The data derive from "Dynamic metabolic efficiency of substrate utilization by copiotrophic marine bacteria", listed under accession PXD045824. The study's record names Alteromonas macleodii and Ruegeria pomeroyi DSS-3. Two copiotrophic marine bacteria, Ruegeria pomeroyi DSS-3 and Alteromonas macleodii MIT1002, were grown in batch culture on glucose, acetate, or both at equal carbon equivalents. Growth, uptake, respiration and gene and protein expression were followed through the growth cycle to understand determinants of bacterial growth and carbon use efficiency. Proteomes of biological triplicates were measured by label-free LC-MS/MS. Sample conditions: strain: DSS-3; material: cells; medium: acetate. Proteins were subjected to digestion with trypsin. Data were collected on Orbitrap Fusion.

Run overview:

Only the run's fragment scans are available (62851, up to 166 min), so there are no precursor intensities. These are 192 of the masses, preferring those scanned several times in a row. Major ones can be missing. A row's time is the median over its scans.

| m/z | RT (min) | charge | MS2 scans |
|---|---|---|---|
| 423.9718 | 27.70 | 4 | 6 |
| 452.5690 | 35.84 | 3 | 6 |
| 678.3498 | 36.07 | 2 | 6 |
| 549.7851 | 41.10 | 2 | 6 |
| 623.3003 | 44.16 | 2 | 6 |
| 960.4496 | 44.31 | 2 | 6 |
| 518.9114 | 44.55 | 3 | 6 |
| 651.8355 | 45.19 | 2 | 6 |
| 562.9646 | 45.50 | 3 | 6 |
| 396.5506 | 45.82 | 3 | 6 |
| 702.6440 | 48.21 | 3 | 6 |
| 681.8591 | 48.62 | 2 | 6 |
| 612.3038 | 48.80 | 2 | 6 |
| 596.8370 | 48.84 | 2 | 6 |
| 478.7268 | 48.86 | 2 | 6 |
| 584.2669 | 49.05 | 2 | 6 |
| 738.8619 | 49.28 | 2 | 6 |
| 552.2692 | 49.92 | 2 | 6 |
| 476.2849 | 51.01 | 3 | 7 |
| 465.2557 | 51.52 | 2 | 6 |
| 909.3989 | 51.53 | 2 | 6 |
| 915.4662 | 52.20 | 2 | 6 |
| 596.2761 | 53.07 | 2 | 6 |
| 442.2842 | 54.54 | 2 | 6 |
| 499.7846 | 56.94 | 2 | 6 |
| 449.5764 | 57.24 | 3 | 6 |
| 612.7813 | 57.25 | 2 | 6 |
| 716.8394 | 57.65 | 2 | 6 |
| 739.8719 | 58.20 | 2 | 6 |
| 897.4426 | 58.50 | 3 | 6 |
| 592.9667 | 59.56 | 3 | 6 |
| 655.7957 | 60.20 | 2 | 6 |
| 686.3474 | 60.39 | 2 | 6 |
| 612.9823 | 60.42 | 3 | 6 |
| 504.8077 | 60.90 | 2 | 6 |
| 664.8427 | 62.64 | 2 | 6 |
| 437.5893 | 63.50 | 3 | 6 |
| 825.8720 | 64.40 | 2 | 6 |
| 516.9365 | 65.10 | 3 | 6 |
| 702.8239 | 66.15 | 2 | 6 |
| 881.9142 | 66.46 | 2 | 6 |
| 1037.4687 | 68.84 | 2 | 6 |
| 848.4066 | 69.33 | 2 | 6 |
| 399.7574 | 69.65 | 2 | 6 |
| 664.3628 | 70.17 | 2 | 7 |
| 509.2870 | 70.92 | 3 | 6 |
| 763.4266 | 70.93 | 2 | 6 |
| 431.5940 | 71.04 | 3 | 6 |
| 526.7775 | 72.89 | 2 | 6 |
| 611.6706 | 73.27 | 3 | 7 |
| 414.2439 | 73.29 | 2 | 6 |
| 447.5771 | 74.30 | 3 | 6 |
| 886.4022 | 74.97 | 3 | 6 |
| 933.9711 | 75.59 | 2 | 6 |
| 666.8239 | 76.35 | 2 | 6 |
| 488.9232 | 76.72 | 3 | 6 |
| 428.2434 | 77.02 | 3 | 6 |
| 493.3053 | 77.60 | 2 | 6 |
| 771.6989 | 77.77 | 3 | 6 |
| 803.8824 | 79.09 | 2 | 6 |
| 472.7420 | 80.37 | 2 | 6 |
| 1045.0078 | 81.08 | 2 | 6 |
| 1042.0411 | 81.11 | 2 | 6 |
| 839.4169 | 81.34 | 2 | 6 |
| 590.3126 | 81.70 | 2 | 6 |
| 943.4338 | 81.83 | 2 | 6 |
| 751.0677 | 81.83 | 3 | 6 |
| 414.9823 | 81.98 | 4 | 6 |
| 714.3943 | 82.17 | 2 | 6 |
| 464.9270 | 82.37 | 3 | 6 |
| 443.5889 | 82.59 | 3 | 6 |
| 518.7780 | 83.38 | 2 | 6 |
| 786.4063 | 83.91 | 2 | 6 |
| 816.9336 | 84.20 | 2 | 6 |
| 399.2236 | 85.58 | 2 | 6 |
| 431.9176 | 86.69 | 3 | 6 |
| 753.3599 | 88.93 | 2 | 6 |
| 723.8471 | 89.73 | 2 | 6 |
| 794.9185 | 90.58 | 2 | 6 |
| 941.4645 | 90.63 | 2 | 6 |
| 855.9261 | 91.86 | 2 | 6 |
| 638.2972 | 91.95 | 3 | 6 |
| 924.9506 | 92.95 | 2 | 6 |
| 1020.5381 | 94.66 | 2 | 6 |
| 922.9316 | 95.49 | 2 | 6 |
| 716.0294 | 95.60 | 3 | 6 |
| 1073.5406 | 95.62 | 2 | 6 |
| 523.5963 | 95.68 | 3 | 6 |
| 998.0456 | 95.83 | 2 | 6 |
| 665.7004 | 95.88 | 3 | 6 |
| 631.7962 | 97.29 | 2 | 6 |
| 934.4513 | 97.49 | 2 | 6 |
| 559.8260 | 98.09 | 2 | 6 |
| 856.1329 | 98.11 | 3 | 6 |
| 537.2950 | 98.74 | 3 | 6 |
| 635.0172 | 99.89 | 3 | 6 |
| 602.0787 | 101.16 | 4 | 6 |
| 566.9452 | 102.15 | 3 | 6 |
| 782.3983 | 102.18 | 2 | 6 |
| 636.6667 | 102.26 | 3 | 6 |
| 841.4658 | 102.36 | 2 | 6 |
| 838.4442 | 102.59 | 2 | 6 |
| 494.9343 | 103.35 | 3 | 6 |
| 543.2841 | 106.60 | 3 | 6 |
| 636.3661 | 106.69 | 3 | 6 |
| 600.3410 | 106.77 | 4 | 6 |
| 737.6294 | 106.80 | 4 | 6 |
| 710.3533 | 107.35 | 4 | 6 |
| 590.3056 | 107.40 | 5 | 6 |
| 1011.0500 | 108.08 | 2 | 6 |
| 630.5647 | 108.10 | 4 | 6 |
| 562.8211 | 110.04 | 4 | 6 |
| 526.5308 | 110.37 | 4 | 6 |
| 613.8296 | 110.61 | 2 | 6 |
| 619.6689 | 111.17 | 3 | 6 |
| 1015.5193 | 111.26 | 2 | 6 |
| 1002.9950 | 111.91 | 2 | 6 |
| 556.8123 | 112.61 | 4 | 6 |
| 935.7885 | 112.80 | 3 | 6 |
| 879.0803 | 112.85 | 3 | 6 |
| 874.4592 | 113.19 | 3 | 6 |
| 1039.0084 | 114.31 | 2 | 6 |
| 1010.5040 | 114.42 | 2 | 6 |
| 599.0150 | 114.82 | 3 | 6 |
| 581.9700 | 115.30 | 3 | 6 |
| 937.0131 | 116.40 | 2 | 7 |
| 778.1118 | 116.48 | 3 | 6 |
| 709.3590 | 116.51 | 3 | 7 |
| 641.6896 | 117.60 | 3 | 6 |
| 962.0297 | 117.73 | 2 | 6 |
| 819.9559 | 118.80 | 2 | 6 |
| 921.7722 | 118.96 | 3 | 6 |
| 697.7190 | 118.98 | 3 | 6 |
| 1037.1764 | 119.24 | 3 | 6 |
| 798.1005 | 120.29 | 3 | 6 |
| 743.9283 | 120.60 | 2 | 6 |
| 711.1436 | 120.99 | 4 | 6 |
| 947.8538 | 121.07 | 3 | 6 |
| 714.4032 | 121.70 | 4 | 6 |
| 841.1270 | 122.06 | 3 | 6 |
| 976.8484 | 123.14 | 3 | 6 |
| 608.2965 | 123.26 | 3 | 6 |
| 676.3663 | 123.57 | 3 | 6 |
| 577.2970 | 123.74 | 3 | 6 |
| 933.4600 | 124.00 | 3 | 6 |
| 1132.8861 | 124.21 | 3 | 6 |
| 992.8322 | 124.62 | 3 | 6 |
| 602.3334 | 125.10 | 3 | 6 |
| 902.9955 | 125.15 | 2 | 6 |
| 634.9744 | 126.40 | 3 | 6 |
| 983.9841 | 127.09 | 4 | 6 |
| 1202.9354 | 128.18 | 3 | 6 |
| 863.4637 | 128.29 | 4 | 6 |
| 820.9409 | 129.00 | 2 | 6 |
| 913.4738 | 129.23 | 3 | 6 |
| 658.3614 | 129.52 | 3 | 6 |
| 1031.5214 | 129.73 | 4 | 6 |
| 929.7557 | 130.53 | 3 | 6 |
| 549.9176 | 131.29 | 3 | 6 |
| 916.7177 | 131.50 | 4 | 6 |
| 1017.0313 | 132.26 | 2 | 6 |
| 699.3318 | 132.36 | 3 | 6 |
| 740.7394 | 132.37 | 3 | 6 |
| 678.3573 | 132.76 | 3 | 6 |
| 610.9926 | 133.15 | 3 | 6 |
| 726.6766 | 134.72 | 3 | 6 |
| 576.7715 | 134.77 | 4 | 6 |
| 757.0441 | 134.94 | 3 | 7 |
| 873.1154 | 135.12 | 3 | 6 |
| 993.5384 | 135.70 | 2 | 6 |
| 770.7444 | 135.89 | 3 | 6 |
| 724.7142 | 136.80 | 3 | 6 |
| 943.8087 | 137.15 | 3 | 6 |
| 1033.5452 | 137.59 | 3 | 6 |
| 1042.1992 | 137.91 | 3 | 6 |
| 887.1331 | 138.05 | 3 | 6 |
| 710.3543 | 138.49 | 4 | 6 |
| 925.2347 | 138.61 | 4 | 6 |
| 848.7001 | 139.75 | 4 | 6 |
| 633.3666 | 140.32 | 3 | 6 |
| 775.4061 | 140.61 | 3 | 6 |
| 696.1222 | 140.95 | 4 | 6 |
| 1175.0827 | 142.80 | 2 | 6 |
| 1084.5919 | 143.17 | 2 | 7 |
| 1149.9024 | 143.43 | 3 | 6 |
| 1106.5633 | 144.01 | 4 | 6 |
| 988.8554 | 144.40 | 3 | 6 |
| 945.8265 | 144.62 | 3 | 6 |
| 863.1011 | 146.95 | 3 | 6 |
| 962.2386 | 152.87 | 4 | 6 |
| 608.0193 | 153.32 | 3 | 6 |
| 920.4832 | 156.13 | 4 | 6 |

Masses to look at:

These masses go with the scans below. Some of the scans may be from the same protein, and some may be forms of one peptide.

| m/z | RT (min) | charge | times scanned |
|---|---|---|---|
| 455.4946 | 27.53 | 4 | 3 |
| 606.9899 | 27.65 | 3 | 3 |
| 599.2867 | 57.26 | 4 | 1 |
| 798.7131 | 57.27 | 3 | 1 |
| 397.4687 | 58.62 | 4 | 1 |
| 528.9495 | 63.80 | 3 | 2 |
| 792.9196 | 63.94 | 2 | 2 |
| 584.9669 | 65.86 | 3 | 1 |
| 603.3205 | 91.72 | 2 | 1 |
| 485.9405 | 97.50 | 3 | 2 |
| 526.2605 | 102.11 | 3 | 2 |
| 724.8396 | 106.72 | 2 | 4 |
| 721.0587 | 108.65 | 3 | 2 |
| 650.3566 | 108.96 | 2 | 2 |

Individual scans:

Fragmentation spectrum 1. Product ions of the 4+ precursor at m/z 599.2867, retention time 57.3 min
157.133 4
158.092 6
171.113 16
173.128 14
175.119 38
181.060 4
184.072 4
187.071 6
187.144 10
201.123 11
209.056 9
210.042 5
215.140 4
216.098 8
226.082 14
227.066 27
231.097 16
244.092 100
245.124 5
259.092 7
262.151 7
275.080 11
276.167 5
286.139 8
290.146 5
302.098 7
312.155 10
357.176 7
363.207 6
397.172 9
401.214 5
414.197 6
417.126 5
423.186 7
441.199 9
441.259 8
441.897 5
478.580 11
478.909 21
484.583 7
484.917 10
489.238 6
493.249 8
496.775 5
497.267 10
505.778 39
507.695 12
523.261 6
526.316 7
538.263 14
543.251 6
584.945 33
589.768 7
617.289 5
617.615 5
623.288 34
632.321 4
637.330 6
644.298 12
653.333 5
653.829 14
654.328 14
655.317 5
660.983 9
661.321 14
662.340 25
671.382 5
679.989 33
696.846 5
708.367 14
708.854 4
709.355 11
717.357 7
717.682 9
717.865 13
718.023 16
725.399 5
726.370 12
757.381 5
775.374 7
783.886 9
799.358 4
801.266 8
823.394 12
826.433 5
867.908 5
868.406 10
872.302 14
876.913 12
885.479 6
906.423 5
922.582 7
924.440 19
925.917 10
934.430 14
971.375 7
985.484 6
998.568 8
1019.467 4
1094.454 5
ID: DQLGLDGEDQPTDERPARPER - 0.99
Source protein: Pseudouridine synthase (SPO2984, Q5LP66)
Ions assigned:
y1-NH3	158.092
int LG	171.113
y1	175.119
int GE	187.071
a2	216.098
b2-H2O	226.082
b2-NH3	227.066
b2	244.092
int GLD	286.139
int DGE	302.098
b3	357.176
y6^2	363.207
b4-NH3	397.172
y3	401.214
b4	414.197
int DGED	417.126
y7^2	441.259
y11^3	441.897
y12^3	484.583
y12^3 M+1	484.917
y8-H2O^2	496.775
y8-NH3^2	497.267
y8^2	505.778
y15^3	584.945
y16^3	623.288
y11-H2O^2	653.333
y11-NH3^2	653.829
y11-NH3^2 M+1	654.328
y17^3	660.983
y17^3 M+1	661.321
y11^2	662.340
y18^3	679.989
y19^3	717.682
y6	725.399
y12^2	726.370
y13-NH3^2	775.374
y13^2	783.886
y15-H2O^2	867.908
y15-NH3^2	868.406
y15^2	876.913
y16-NH3^2	925.917
y16^2	934.430
Probably mixed in: NC(cam)TDAVFESR [z=2] - y2 262.151, b2 275.080, y4 538.263, y5 637.330, y6 708.367, y7 823.394, y8 924.440

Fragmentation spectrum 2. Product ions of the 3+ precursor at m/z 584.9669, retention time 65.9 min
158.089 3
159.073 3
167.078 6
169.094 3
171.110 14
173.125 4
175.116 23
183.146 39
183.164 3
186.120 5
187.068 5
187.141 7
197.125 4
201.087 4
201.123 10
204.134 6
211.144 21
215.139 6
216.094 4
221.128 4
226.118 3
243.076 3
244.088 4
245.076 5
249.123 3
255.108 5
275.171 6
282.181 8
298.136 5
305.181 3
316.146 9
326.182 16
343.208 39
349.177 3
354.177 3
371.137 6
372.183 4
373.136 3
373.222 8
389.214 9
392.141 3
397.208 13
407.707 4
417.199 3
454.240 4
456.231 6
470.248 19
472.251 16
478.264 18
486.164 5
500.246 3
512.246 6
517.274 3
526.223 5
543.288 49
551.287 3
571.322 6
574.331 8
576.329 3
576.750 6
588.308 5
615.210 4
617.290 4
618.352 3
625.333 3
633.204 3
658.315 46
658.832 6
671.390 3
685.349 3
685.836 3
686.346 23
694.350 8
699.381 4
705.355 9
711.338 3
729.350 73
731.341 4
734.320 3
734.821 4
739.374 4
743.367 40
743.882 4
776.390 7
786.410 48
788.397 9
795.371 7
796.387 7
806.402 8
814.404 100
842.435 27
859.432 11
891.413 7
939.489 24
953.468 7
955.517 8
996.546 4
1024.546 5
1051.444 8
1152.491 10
ID: DRVTVDGAPLADAEPAR - 0.99
Source protein: Pseudouridine synthase (SPO2984, Q5LP66)
Ions assigned:
int AE	201.087
int VT	201.123
int PL	211.144
int GAP	226.118
b2-NH3	255.108
int APL	282.181
y3-NH3	326.182
y3	343.208
b3-NH3	354.177
b7^2	372.183
int PLAD	397.208
b8^2	407.707
b4-H2O	454.240
b9^2	456.231
y9^2	470.248
b4	472.251
y5	543.288
b5	571.322
y6	658.315
b6	686.346
y7-H2O	711.338
y7	729.350
b7	743.367
a8	786.410
b8-H2O	796.387
b8	814.404
y8	842.435
y9	939.489
a10	996.546
b10	1024.546
Probably mixed in: AVLSDITC(cam)DSDGKVDR [z=3] - y3 389.214, y5 574.331, y7 776.390, y8 891.413, y9 1051.444, y10 1152.491

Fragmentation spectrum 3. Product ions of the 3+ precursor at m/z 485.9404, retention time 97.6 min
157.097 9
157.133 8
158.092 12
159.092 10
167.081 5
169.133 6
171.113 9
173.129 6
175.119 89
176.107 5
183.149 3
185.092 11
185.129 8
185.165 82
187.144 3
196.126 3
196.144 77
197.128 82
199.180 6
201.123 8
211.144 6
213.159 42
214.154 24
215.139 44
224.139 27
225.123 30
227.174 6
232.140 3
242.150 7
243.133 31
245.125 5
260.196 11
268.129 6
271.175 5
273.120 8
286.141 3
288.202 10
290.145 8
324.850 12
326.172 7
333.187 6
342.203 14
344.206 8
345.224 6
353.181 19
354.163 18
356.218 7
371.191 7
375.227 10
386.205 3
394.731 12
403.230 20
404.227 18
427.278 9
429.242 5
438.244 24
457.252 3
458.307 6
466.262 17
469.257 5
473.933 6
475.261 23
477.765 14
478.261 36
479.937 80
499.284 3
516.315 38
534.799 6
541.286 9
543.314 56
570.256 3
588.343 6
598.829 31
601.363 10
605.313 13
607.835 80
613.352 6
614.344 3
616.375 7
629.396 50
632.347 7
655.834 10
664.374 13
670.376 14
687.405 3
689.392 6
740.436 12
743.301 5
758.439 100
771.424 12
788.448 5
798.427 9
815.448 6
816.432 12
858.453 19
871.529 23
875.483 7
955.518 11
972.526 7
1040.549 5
ID: QLELPSTGWLRR - 0.99
Source protein: Pseudouridine synthase (SPO2984, Q5LP66)
Ions assigned:
int PS-CO	157.097
y1-NH3	158.092
immonium W	159.092
int PS-H2O	167.081
y1	175.119
int LP-CO	183.149
int PS	185.092
int LP	211.144
a2	214.154
int LE-CO	215.139
b2-H2O	224.139
b2-NH3	225.123
b2	242.150
int LE	243.133
int PST-H2O	268.129
int PST	286.141
y5^2	344.206
b3-H2O	353.181
b3-NH3	354.163
int LEL	356.218
b3	371.191
y6^2	394.731
y3-NH3	427.278
y7-H2O^2	429.242
y7^2	438.244
b4-H2O	466.262
y8-H2O^2	477.765
y8-NH3^2	478.261
prec-H2O^3	479.937
y9-NH3^2	534.799
y9^2	543.314
y10-H2O^2	598.829
y10^2	607.835
y4-NH3	613.352
b11-H2O^2	632.347
y11^2	664.374
y5-NH3	670.376
y5	687.405
y6-NH3	771.424
y6	788.448
y7-NH3	858.453
y7	875.483
y8-NH3	955.518
y8	972.526

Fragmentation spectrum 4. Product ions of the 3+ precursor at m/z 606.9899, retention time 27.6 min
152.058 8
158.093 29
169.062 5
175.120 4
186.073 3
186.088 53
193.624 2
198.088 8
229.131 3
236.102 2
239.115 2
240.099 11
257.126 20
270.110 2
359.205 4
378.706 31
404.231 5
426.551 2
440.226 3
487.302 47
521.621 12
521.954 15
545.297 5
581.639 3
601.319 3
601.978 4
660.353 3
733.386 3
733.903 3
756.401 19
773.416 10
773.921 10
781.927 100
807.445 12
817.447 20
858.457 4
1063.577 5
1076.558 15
ID: NAAPGERPAAKPGDKPSR - 0.90
Source protein: Pseudouridine synthase (SPO2984, Q5LP66)
Ions assigned:
a2	158.093
b2-NH3	169.062
y1	175.120
b2	186.088
a3	229.131
b3-H2O	239.115
b3-NH3	240.099
b3	257.126
int PGD	270.110
y3	359.205
y7^2	378.706
int PGER	440.226
y4	487.302
y15^3	521.621
y15^3 M+1	521.954
y16^3	545.297
prec-NH3^3	601.319
y7	756.401
y15-NH3^2	773.416
y15-NH3^2 M+1	773.921
y15^2	781.927
y16^2	817.447
b11	1063.577

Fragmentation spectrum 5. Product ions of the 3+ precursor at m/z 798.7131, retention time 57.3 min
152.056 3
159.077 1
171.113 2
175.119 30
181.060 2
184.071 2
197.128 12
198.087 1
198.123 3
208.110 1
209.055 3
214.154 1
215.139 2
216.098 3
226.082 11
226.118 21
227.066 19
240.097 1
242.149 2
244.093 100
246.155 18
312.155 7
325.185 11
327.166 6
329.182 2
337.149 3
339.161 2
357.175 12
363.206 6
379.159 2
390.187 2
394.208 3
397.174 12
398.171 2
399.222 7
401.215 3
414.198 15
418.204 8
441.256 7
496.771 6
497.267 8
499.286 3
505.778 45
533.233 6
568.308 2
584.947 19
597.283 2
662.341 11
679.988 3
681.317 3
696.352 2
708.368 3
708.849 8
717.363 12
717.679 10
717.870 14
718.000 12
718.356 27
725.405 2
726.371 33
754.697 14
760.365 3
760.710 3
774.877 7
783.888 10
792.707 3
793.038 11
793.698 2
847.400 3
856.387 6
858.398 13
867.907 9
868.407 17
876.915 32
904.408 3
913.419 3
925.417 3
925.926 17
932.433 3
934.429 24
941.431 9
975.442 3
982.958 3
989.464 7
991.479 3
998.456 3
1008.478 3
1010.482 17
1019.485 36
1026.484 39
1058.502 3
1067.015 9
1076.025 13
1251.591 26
The same neutral mass as scan 1, in a different charge state and at about the same time. Recurring here: that scan's y7^2, y8^2, y11^2, y12^2, y13^2, y15^2, y16^2 and y18^3.
ID: DQLGLDGEDQPTDERPARPER - 0.99
Source protein: Pseudouridine synthase (SPO2984, Q5LP66)
Ions assigned:
int LG	171.113
y1	175.119
int QP-CO	198.123
int QL-CO	214.154
a2	216.098
b2-H2O	226.082
int QP	226.118
b2-NH3	227.066
int QL	242.149
b2	244.093
int QPT	327.166
a3	329.182
b3	357.175
y6^2	363.206
b4-NH3	397.174
int LGLD	399.222
y3	401.215
b4	414.198
y7^2	441.256
y8-H2O^2	496.771
y8-NH3^2	497.267
y8^2	505.778
y11^2	662.341
y18^3	679.988
b7-H2O	681.317
y12-H2O^2	717.363
y12-H2O^2 M+1	717.870
y6	725.405
y12^2	726.371
y13-H2O^2	774.877
y13^2	783.888
prec-H2O^3	792.707
prec-NH3^3	793.038
y15-H2O^2	867.907
y15-NH3^2	868.407
y15^2	876.915
y16-H2O^2	925.417
y16^2	934.429
y18-H2O^2	1010.482
y18^2	1019.485
y19-H2O^2	1067.015
y19^2	1076.025
Probably mixed in: LTQPQPAPLDDGDAR [z=2] - b2 215.139, y2 246.155, y4 418.204, y5 533.233, b5 568.308, y8 858.398, y10 1026.484, y12 1251.591

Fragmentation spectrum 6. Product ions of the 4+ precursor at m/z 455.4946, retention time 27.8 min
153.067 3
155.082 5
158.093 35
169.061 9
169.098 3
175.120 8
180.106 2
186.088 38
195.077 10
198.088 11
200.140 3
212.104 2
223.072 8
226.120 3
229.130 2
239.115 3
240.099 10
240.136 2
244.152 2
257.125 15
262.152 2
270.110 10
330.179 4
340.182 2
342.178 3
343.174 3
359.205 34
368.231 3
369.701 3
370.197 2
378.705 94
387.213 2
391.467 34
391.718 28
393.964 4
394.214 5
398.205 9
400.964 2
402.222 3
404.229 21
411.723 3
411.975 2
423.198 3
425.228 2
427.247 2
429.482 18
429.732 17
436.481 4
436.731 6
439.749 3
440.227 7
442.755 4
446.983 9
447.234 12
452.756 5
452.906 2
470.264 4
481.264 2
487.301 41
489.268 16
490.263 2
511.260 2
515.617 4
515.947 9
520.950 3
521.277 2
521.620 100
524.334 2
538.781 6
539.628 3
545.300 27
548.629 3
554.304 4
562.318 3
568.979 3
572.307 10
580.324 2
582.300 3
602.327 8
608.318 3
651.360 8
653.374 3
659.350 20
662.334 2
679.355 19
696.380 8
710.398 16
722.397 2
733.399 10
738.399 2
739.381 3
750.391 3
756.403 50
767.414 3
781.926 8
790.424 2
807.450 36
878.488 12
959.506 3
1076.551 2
Same neutral mass as scan 4, in a different charge state and at about the same time. Shared peaks include that scan's y1, y3, y4, y7, y7^2, y15^2, y15^3 and y16^3.
ID: NAAPGERPAAKPGDKPSR - 0.99
Source protein: Pseudouridine synthase (SPO2984, Q5LP66)
Ions assigned:
int PG	155.082
a2	158.093
b2-NH3	169.061
int AP	169.098
y1	175.120
y3^2	180.106
b2	186.088
int AK	200.140
int APG	226.120
a3	229.130
b3-H2O	239.115
b3-NH3	240.099
int AAP	240.136
y4^2	244.152
b3	257.125
y2	262.152
int PGD	270.110
y6^2	330.179
y3-NH3	342.178
int GER	343.174
y3	359.205
int PAAK	368.231
y7-H2O^2	369.701
y7^2	378.705
y15^4	391.467
y15^4 M+1	391.718
int KPGD	398.205
y12^3	427.247
int PGER	440.227
y8^2	442.755
y13^3	470.264
y4	487.301
y14^3	489.268
y15^3	521.620
y16^3	545.300
y11^2	562.318
y17^3	568.979
b12-NH3^2	572.307
y5	602.327
int PGERPA	608.318
y6	659.350
y13-NH3^2	696.380
y14^2	733.399
y7-H2O	738.399
y7-NH3	739.381
y7	756.403
y15^2	781.926

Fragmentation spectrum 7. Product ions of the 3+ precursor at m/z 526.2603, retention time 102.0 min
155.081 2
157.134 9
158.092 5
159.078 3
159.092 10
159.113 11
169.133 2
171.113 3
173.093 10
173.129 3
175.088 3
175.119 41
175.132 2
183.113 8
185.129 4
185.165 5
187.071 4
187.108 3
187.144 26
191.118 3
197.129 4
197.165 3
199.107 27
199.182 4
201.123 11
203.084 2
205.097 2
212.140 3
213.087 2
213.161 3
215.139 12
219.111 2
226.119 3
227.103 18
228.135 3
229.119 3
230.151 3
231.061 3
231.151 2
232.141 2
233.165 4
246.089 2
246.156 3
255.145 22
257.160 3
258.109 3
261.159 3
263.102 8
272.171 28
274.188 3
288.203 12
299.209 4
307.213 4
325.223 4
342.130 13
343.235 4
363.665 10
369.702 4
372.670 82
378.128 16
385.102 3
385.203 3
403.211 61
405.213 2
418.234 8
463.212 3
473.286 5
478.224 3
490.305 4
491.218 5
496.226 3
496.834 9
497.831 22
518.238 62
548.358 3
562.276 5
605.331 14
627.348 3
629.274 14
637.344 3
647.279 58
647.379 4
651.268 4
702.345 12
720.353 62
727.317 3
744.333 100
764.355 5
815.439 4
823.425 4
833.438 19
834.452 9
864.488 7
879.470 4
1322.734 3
ID: KTIFDDLPEDMPR - 0.99
Source protein: Pseudouridine synthase (SPO2984, Q5LP66)
Ions assigned:
y1-NH3	158.092
y1	175.119
int TI-CO	187.144
int TI-H2O	197.129
int PE-CO	199.107
int DL-CO	201.123
b2-H2O	212.140
int TI	215.139
int PE	227.103
int DL	229.119
b2	230.151
int DD	231.061
int IF-CO	233.165
y2-NH3	255.145
int IF	261.159
int FD	263.102
y2	272.171
b3-H2O	325.223
int PED	342.130
b3	343.235
y6-H2O^2	363.665
y6^2	372.670
int FDD	378.128
y3-H2O	385.203
y3	403.211
b4	490.305
y4	518.238
b5	605.331
y5-H2O	629.274
y5	647.279
b6-H2O	702.345
b6	720.353
y6	744.333
b7	833.438

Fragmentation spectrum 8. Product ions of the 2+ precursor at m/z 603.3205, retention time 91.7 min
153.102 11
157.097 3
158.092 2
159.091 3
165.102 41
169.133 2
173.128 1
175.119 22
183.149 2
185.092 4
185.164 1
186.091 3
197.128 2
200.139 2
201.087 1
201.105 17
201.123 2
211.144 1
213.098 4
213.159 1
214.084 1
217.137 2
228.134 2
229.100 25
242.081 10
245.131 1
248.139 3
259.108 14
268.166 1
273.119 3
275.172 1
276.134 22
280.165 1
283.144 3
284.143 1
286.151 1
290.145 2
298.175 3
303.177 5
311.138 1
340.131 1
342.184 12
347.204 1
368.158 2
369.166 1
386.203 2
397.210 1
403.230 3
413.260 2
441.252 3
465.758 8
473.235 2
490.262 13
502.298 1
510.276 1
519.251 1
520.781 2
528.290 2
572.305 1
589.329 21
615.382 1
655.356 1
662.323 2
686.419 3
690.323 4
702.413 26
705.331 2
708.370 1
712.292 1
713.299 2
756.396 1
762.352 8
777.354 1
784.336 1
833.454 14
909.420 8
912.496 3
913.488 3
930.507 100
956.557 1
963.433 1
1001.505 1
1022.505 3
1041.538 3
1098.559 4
ID: FQPMIVSIDR - 0.99
Source protein: Pseudouridine synthase (SPO2984, Q5LP66)
Ions assigned:
y1-NH3	158.092
int SI-CO	173.128
y1	175.119
int IV-CO	185.164
int PM-CO	201.105
int SI	201.123
int IV	213.159
int MI-CO	217.137
int PM	229.100
int MI	245.131
a2	248.139
b2-NH3	259.108
y2-NH3	273.119
b2	276.134
y2	290.145
int PMI	342.184
y3-NH3	386.203
y3	403.230
int PMIV	441.252
y8^2	465.758
y4-NH3	473.235
y4	490.262
y9-H2O^2	520.781
y5-NH3	572.305
y5	589.329
y6	702.413
y7	833.454
y8-H2O	912.496
y8-NH3	913.488
y8	930.507
y9-NH3	1041.538

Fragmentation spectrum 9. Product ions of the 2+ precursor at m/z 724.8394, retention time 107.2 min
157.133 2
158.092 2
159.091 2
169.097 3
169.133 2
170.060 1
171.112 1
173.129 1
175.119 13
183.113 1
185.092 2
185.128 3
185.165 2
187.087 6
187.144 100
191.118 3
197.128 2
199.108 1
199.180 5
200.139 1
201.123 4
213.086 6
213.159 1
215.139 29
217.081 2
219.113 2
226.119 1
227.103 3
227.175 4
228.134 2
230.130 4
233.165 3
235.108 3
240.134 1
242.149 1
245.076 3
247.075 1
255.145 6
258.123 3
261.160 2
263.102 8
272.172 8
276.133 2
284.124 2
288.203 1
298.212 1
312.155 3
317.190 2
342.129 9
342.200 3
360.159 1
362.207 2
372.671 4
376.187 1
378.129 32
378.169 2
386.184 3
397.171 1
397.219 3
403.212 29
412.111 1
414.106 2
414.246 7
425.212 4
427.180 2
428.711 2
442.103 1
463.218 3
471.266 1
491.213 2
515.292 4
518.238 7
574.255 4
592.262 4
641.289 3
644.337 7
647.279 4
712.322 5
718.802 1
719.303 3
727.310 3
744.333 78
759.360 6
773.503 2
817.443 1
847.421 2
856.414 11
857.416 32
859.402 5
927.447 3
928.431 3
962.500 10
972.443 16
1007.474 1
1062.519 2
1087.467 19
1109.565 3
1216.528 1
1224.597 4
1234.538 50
Compared with scan 7, the neutral mass is about 128.09 Da lighter. Recurring here: that scan's y1, y2, y3, y4, y5, y6 and y6^2. Moved by the same mass: that scan's b3 to 215.139 (b2 here), b4 to 362.207 (b3 here), b6 to 592.262 (b5 here).
ID: TIFDDLPEDMPR - 0.99
Source protein: Pseudouridine synthase (SPO2984, Q5LP66)
Ions assigned:
y1-NH3	158.092
y1	175.119
a2	187.144
b2-H2O	197.128
int PE-CO	199.108
b2	215.139
int ED-CO	217.081
int PE	227.103
int IF-CO	233.165
int FD-CO	235.108
int ED	245.076
int DM	247.075
y2-NH3	255.145
int IF	261.160
int FD	263.102
y2	272.172
int PED	342.129
b3	362.207
y6^2	372.671
int IFD	376.187
int FDD	378.129
y3-NH3	386.184
y3	403.212
int IFDD	491.213
y4	518.238
b5-H2O	574.255
b5	592.262
y5	647.279
y6-NH3	727.310
y6	744.333
y7	857.416
y8	972.443
y9	1087.467
y10-H2O	1216.528
y10	1234.538

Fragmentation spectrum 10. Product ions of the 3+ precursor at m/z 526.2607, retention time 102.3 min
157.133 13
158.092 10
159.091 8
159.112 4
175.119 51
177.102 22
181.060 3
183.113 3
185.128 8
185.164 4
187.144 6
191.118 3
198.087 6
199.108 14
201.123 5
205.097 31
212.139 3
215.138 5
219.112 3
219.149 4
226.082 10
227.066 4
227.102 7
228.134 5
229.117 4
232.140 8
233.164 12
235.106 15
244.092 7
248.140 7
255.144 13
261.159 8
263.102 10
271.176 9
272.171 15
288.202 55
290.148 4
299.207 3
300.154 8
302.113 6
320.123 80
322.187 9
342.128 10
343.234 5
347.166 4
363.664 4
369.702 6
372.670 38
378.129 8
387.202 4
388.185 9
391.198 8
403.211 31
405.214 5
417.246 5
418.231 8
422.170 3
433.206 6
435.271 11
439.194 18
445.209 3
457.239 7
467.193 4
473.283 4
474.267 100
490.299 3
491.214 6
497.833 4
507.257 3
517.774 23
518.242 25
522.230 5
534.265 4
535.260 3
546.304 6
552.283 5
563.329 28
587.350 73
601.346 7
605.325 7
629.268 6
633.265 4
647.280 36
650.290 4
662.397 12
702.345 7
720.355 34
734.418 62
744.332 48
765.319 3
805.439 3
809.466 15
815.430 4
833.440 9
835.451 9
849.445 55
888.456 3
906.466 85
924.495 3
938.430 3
Same precursor as scan 7 and at about the same time. Recurring here: that scan's b7, y1, y2, y3, y4, y5, y6 and y6^2.
ID: KTIFDDLPEDMPR - 0.99
Source protein: Pseudouridine synthase (SPO2984, Q5LP66)
Ions assigned:
y1-NH3	158.092
y1	175.119
b2-H2O	212.139
y2-NH3	255.144
y2	272.171
int PED	342.128
b3	343.234
y6-H2O^2	363.664
y6^2	372.670
int FDD	378.129
y3	403.211
b8-NH3^2	457.239
b4	490.299
int IFDD	491.214
y4	518.242
b5	605.325
y5-H2O	629.268
y5	647.280
b6-H2O	702.345
b6	720.355
y6	744.332
a7	805.439
b7-H2O	815.430
b7	833.440
Probably mixed in: QDFVQLFR [z=2] - b2 244.092, y2 322.187, y3 435.271, y4 563.329, y5 662.397, y6 809.466, y7 924.495

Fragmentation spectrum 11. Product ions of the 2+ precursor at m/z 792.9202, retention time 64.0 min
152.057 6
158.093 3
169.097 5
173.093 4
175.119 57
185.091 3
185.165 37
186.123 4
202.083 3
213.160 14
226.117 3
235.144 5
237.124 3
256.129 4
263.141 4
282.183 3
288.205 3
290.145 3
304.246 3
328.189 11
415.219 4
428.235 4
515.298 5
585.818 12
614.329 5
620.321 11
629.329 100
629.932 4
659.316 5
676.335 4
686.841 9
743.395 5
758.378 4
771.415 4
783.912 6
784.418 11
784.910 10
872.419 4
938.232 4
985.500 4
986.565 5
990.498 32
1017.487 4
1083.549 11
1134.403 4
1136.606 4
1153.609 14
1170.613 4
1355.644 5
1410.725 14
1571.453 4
ID: VIDSPALNVTERDR - 0.99
Source protein: Pseudouridine synthase (SPO2984, Q5LP66)
Ions assigned:
y1-NH3	158.093
int PA	169.097
y1	175.119
int SP	185.091
a2	185.165
b2	213.160
int SPA	256.129
int PAL	282.183
y2	290.145
b3	328.189
b4	415.219
y3-H2O	428.235
y10^2	585.818
y11-H2O^2	620.321
y11^2	629.329
y5-NH3	659.316
y5	676.335
y12^2	686.841
y13^2	743.395
y6-NH3	758.378
prec-H2O^2	783.912
prec-NH3^2	784.418
y7-NH3	872.419
y8-NH3	985.500
y10-NH3	1153.609
y10	1170.613
y12-NH3	1355.644
b13	1410.725

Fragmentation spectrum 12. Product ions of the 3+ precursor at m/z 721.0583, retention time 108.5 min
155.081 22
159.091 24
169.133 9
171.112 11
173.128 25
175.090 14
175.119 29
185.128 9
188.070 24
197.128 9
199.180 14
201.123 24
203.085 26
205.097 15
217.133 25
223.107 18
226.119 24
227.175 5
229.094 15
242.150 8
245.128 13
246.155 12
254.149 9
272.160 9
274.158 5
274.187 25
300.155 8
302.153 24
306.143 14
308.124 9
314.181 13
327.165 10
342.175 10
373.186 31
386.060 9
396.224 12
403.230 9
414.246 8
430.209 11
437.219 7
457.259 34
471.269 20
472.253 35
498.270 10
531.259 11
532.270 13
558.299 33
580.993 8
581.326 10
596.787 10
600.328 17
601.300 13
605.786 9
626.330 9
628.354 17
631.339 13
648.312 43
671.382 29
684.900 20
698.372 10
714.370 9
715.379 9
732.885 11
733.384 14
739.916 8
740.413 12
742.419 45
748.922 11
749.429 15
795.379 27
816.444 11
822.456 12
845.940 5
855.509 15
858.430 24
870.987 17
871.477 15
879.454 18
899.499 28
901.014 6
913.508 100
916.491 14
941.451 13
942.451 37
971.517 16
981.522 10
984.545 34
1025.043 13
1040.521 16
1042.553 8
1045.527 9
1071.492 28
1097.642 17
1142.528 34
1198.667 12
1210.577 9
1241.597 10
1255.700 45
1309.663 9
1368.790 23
ID: ISYGPFQLGTLAPGKVEEVR - 0.99
Source protein: Pseudouridine synthase (SPO2984, Q5LP66)
Ions assigned:
a2	173.128
y1	175.119
b2	201.123
int APG	226.119
int LGT-H2O	254.149
int LGT	272.160
y2	274.187
int SYG	308.124
int PFQ	373.186
y3	403.230
int GPFQ	430.209
y8^2	457.259
y4	532.270
y12^2	628.354
y5	631.339
y13^2	684.900
prec-NH3^3	715.379
y14-H2O^2	739.916
y14-NH3^2	740.413
y6-NH3	742.419
y14^2	748.922
y14^2 M+1	749.429
y7	816.444
y15^2	822.456
y16^2	870.987
y17^2	899.499
y8	913.508
y9	984.545
y10	1097.642
y11	1198.667
y12	1255.700
y13	1368.790

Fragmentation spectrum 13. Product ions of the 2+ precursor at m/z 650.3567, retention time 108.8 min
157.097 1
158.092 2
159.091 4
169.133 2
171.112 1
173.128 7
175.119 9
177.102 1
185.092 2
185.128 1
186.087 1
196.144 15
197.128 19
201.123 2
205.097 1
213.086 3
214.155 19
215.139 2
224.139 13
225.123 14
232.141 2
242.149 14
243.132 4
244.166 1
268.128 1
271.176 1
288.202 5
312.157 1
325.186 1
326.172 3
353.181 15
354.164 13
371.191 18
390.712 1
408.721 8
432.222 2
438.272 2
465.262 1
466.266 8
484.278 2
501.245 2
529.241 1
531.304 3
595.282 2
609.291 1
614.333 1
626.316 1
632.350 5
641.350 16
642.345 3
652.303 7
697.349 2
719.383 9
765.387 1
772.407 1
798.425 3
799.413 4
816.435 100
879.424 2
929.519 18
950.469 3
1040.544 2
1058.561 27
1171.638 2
Compared with scan 3, the neutral mass is about 156.10 Da lighter. The peaks in common include that scan's b2, b3 and y1. Moved by the same mass, divided by the ion's charge: that scan's y5 to 531.304 (y4 here), y6 to 632.350 (y5 here), y7 to 719.383 (y6 here), y8 to 816.435 (y7 here), y9^2 to 465.262 (y8^2 here).
ID: QLELPSTGWLR - 0.99
Source protein: Pseudouridine synthase (SPO2984, Q5LP66)
Ions assigned:
int PS-CO	157.097
y1-NH3	158.092
immonium W	159.091
y1	175.119
int PS	185.092
a2	214.155
int LE-CO	215.139
b2-H2O	224.139
b2-NH3	225.123
b2	242.149
int LE	243.132
y2-NH3	271.176
y2	288.202
b3-H2O	353.181
b3-NH3	354.164
b3	371.191
y7^2	408.721
y8^2	465.262
b4-H2O	466.266
b4	484.278
int PSTGW	529.241
y4	531.304
y5	632.350
prec-H2O^2	641.350
y6	719.383
y7-H2O	798.425
y7-NH3	799.413
y7	816.435
y8	929.519
y9-H2O	1040.544
y9	1058.561
y10	1171.638
Probably mixed in: TVPDVSLNAVANLGYAEGR [z=3] - b2 201.123, y2 232.141, y4 432.222, y5 595.282, y6 652.303, y7 765.387, y8 879.424, y9 950.469

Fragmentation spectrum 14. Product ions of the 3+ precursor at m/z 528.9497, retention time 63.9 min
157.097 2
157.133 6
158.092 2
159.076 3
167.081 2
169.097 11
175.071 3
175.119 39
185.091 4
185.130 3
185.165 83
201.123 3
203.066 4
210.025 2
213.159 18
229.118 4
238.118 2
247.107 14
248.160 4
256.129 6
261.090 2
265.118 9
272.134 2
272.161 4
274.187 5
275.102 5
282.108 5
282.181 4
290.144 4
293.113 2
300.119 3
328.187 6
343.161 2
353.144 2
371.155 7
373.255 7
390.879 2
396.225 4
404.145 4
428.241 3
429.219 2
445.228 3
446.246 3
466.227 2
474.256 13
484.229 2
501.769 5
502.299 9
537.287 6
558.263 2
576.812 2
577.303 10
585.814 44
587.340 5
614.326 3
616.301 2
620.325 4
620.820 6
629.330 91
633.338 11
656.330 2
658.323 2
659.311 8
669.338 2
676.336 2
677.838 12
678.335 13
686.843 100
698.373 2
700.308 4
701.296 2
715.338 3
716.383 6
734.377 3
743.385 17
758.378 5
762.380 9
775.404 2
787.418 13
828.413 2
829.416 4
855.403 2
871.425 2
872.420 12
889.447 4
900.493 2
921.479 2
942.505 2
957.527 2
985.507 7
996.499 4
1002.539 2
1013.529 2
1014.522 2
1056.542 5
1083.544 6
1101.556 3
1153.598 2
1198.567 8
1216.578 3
The same neutral mass as scan 11, in a different charge state and at about the same time. Shared peaks include scan 11's b3, y1, y2, y5, y10^2, y11^2, y12^2 and y13^2.
ID: VIDSPALNVTERDR - 0.99
Source protein: Pseudouridine synthase (SPO2984, Q5LP66)
Ions assigned:
int SP-CO	157.097
y1-NH3	158.092
int SP-H2O	167.081
int PA	169.097
int DS-CO	175.071
y1	175.119
int SP	185.091
a2	185.165
int VT	201.123
int DS	203.066
b2	213.159
int ID	229.118
int SPA-H2O	238.118
int SPA	256.129
y2-H2O	272.134
int DSP-H2O	282.108
int PAL	282.181
y2	290.144
int DSP	300.119
b3	328.187
int DSPA	371.155
int PALN	396.225
y3-H2O	428.241
y3-NH3	429.219
y7^2	445.228
y3	446.246
y8^2	501.769
y9^2	537.287
y4-NH3	558.263
y10-H2O^2	576.812
y10-NH3^2	577.303
y10^2	585.814
y11-H2O^2	620.325
y11-NH3^2	620.820
y11^2	629.330
y5-H2O	658.323
y5-NH3	659.311
y5	676.336
y12-H2O^2	677.838
y12-NH3^2	678.335
y12^2	686.843
y13-H2O^2	734.377
y13^2	743.385
y6-NH3	758.378
y6	775.404
y7-NH3	872.420
y7	889.447
y8-NH3	985.507
y8	1002.539
y9-NH3	1056.542
y10-NH3	1153.598
Probably mixed in: TGLAELPETK [z=2] - b2 159.076, y2 248.160, b3 272.161, y4 474.256, y5 587.340, y6 716.383, y7 787.418, y9 957.527

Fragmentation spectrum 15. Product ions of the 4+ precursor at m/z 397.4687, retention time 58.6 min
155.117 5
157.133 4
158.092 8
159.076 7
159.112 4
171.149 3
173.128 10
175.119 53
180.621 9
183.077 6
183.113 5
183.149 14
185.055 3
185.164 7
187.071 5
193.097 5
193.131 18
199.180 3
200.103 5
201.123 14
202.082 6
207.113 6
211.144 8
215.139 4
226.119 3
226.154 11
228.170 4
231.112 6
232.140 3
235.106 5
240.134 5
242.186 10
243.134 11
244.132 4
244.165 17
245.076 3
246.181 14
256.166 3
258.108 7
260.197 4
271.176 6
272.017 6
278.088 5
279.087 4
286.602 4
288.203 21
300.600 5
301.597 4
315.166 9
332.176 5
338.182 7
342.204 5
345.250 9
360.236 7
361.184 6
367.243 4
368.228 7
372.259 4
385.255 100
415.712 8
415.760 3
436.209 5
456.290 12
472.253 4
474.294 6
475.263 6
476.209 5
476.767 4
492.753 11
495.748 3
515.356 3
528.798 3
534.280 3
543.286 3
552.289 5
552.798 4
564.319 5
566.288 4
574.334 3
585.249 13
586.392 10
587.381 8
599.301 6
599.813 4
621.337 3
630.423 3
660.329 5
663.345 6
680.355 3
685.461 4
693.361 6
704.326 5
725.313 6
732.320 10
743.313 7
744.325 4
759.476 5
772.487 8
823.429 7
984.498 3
ID: IKGTPKDEDFAPLR - 0.90
Source protein: Pseudouridine synthase (SPO2984, Q5LP66)
Ions assigned:
y1-NH3	158.092
y1	175.119
y3^2	193.131
b2	242.186
y2-NH3	271.176
y2	288.203
y3-H2O	367.243
y3-NH3	368.228
y3	385.255
y4	456.290
b9^2	492.753
b10^2	566.288
int PKDED	585.249
int PKDEDF	732.320
b9	984.498
Probably mixed in: ISGYSVTLKPK [z=3] - b2 201.123, y2 244.165, y3 372.259, y5 586.392, y6 685.461, y7 772.487

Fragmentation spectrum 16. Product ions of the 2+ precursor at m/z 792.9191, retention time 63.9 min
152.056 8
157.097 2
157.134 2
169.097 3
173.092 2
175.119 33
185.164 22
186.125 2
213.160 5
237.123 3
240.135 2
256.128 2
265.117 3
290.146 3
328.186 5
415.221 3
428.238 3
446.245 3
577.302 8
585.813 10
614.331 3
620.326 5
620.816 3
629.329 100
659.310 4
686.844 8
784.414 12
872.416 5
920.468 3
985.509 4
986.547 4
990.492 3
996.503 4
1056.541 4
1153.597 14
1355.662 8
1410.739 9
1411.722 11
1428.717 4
Same precursor as scan 11 and at about the same time. Recurring here: scan 11's b2, b3, b4, y1, y2, y10^2, y11^2 and y12^2.
ID: VIDSPALNVTERDR - 0.90
Source protein: Pseudouridine synthase (SPO2984, Q5LP66)
Ions assigned:
int PA	169.097
y1	175.119
a2	185.164
b2	213.160
int SPA	256.128
y2	290.146
b3	328.186
b4	415.221
y3-H2O	428.238
y3	446.245
y10-NH3^2	577.302
y10^2	585.813
y11-H2O^2	620.326
y11-NH3^2	620.816
y11^2	629.329
y5-NH3	659.310
y12^2	686.844
prec-NH3^2	784.414
y7-NH3	872.416
y8-NH3	985.509
y9-NH3	1056.541
y10-NH3	1153.597
y12-NH3	1355.662

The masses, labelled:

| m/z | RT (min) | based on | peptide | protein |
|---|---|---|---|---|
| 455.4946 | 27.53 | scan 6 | NAAPGERPAAKPGDKPSR | Pseudouridine synthase (Q5LP66) |
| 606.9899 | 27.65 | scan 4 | NAAPGERPAAKPGDKPSR | Pseudouridine synthase (Q5LP66) |
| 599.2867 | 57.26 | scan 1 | DQLGLDGEDQPTDERPARPER | Pseudouridine synthase (Q5LP66) |
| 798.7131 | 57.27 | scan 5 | DQLGLDGEDQPTDERPARPER | Pseudouridine synthase (Q5LP66) |
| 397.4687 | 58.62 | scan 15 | IKGTPKDEDFAPLR | Pseudouridine synthase (Q5LP66) |
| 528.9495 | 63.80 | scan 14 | VIDSPALNVTERDR | Pseudouridine synthase (Q5LP66) |
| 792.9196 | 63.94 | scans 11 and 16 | VIDSPALNVTERDR | Pseudouridine synthase (Q5LP66) |
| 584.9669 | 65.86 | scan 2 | DRVTVDGAPLADAEPAR | Pseudouridine synthase (Q5LP66) |
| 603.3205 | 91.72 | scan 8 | FQPMIVSIDR | Pseudouridine synthase (Q5LP66) |
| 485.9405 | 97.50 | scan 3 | QLELPSTGWLRR | Pseudouridine synthase (Q5LP66) |
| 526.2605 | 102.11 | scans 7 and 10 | KTIFDDLPEDMPR | Pseudouridine synthase (Q5LP66) |
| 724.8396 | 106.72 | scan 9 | TIFDDLPEDMPR | Pseudouridine synthase (Q5LP66) |
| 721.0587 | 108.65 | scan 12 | ISYGPFQLGTLAPGKVEEVR | Pseudouridine synthase (Q5LP66) |
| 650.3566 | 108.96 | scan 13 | QLELPSTGWLR | Pseudouridine synthase (Q5LP66) |

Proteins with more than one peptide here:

- Scans 1, 2, 3, 4, 5, 6, 7, 8, 9, 10, 11, 12, 13, 14, 15 and 16: 11 peptides of Pseudouridine synthase (SPO2984, Q5LP66). These scans cover residues 41-69, 90-102, 128-139, 144-157, 167-176, 213-232, 238-258 and 361-378 of its 387 residues.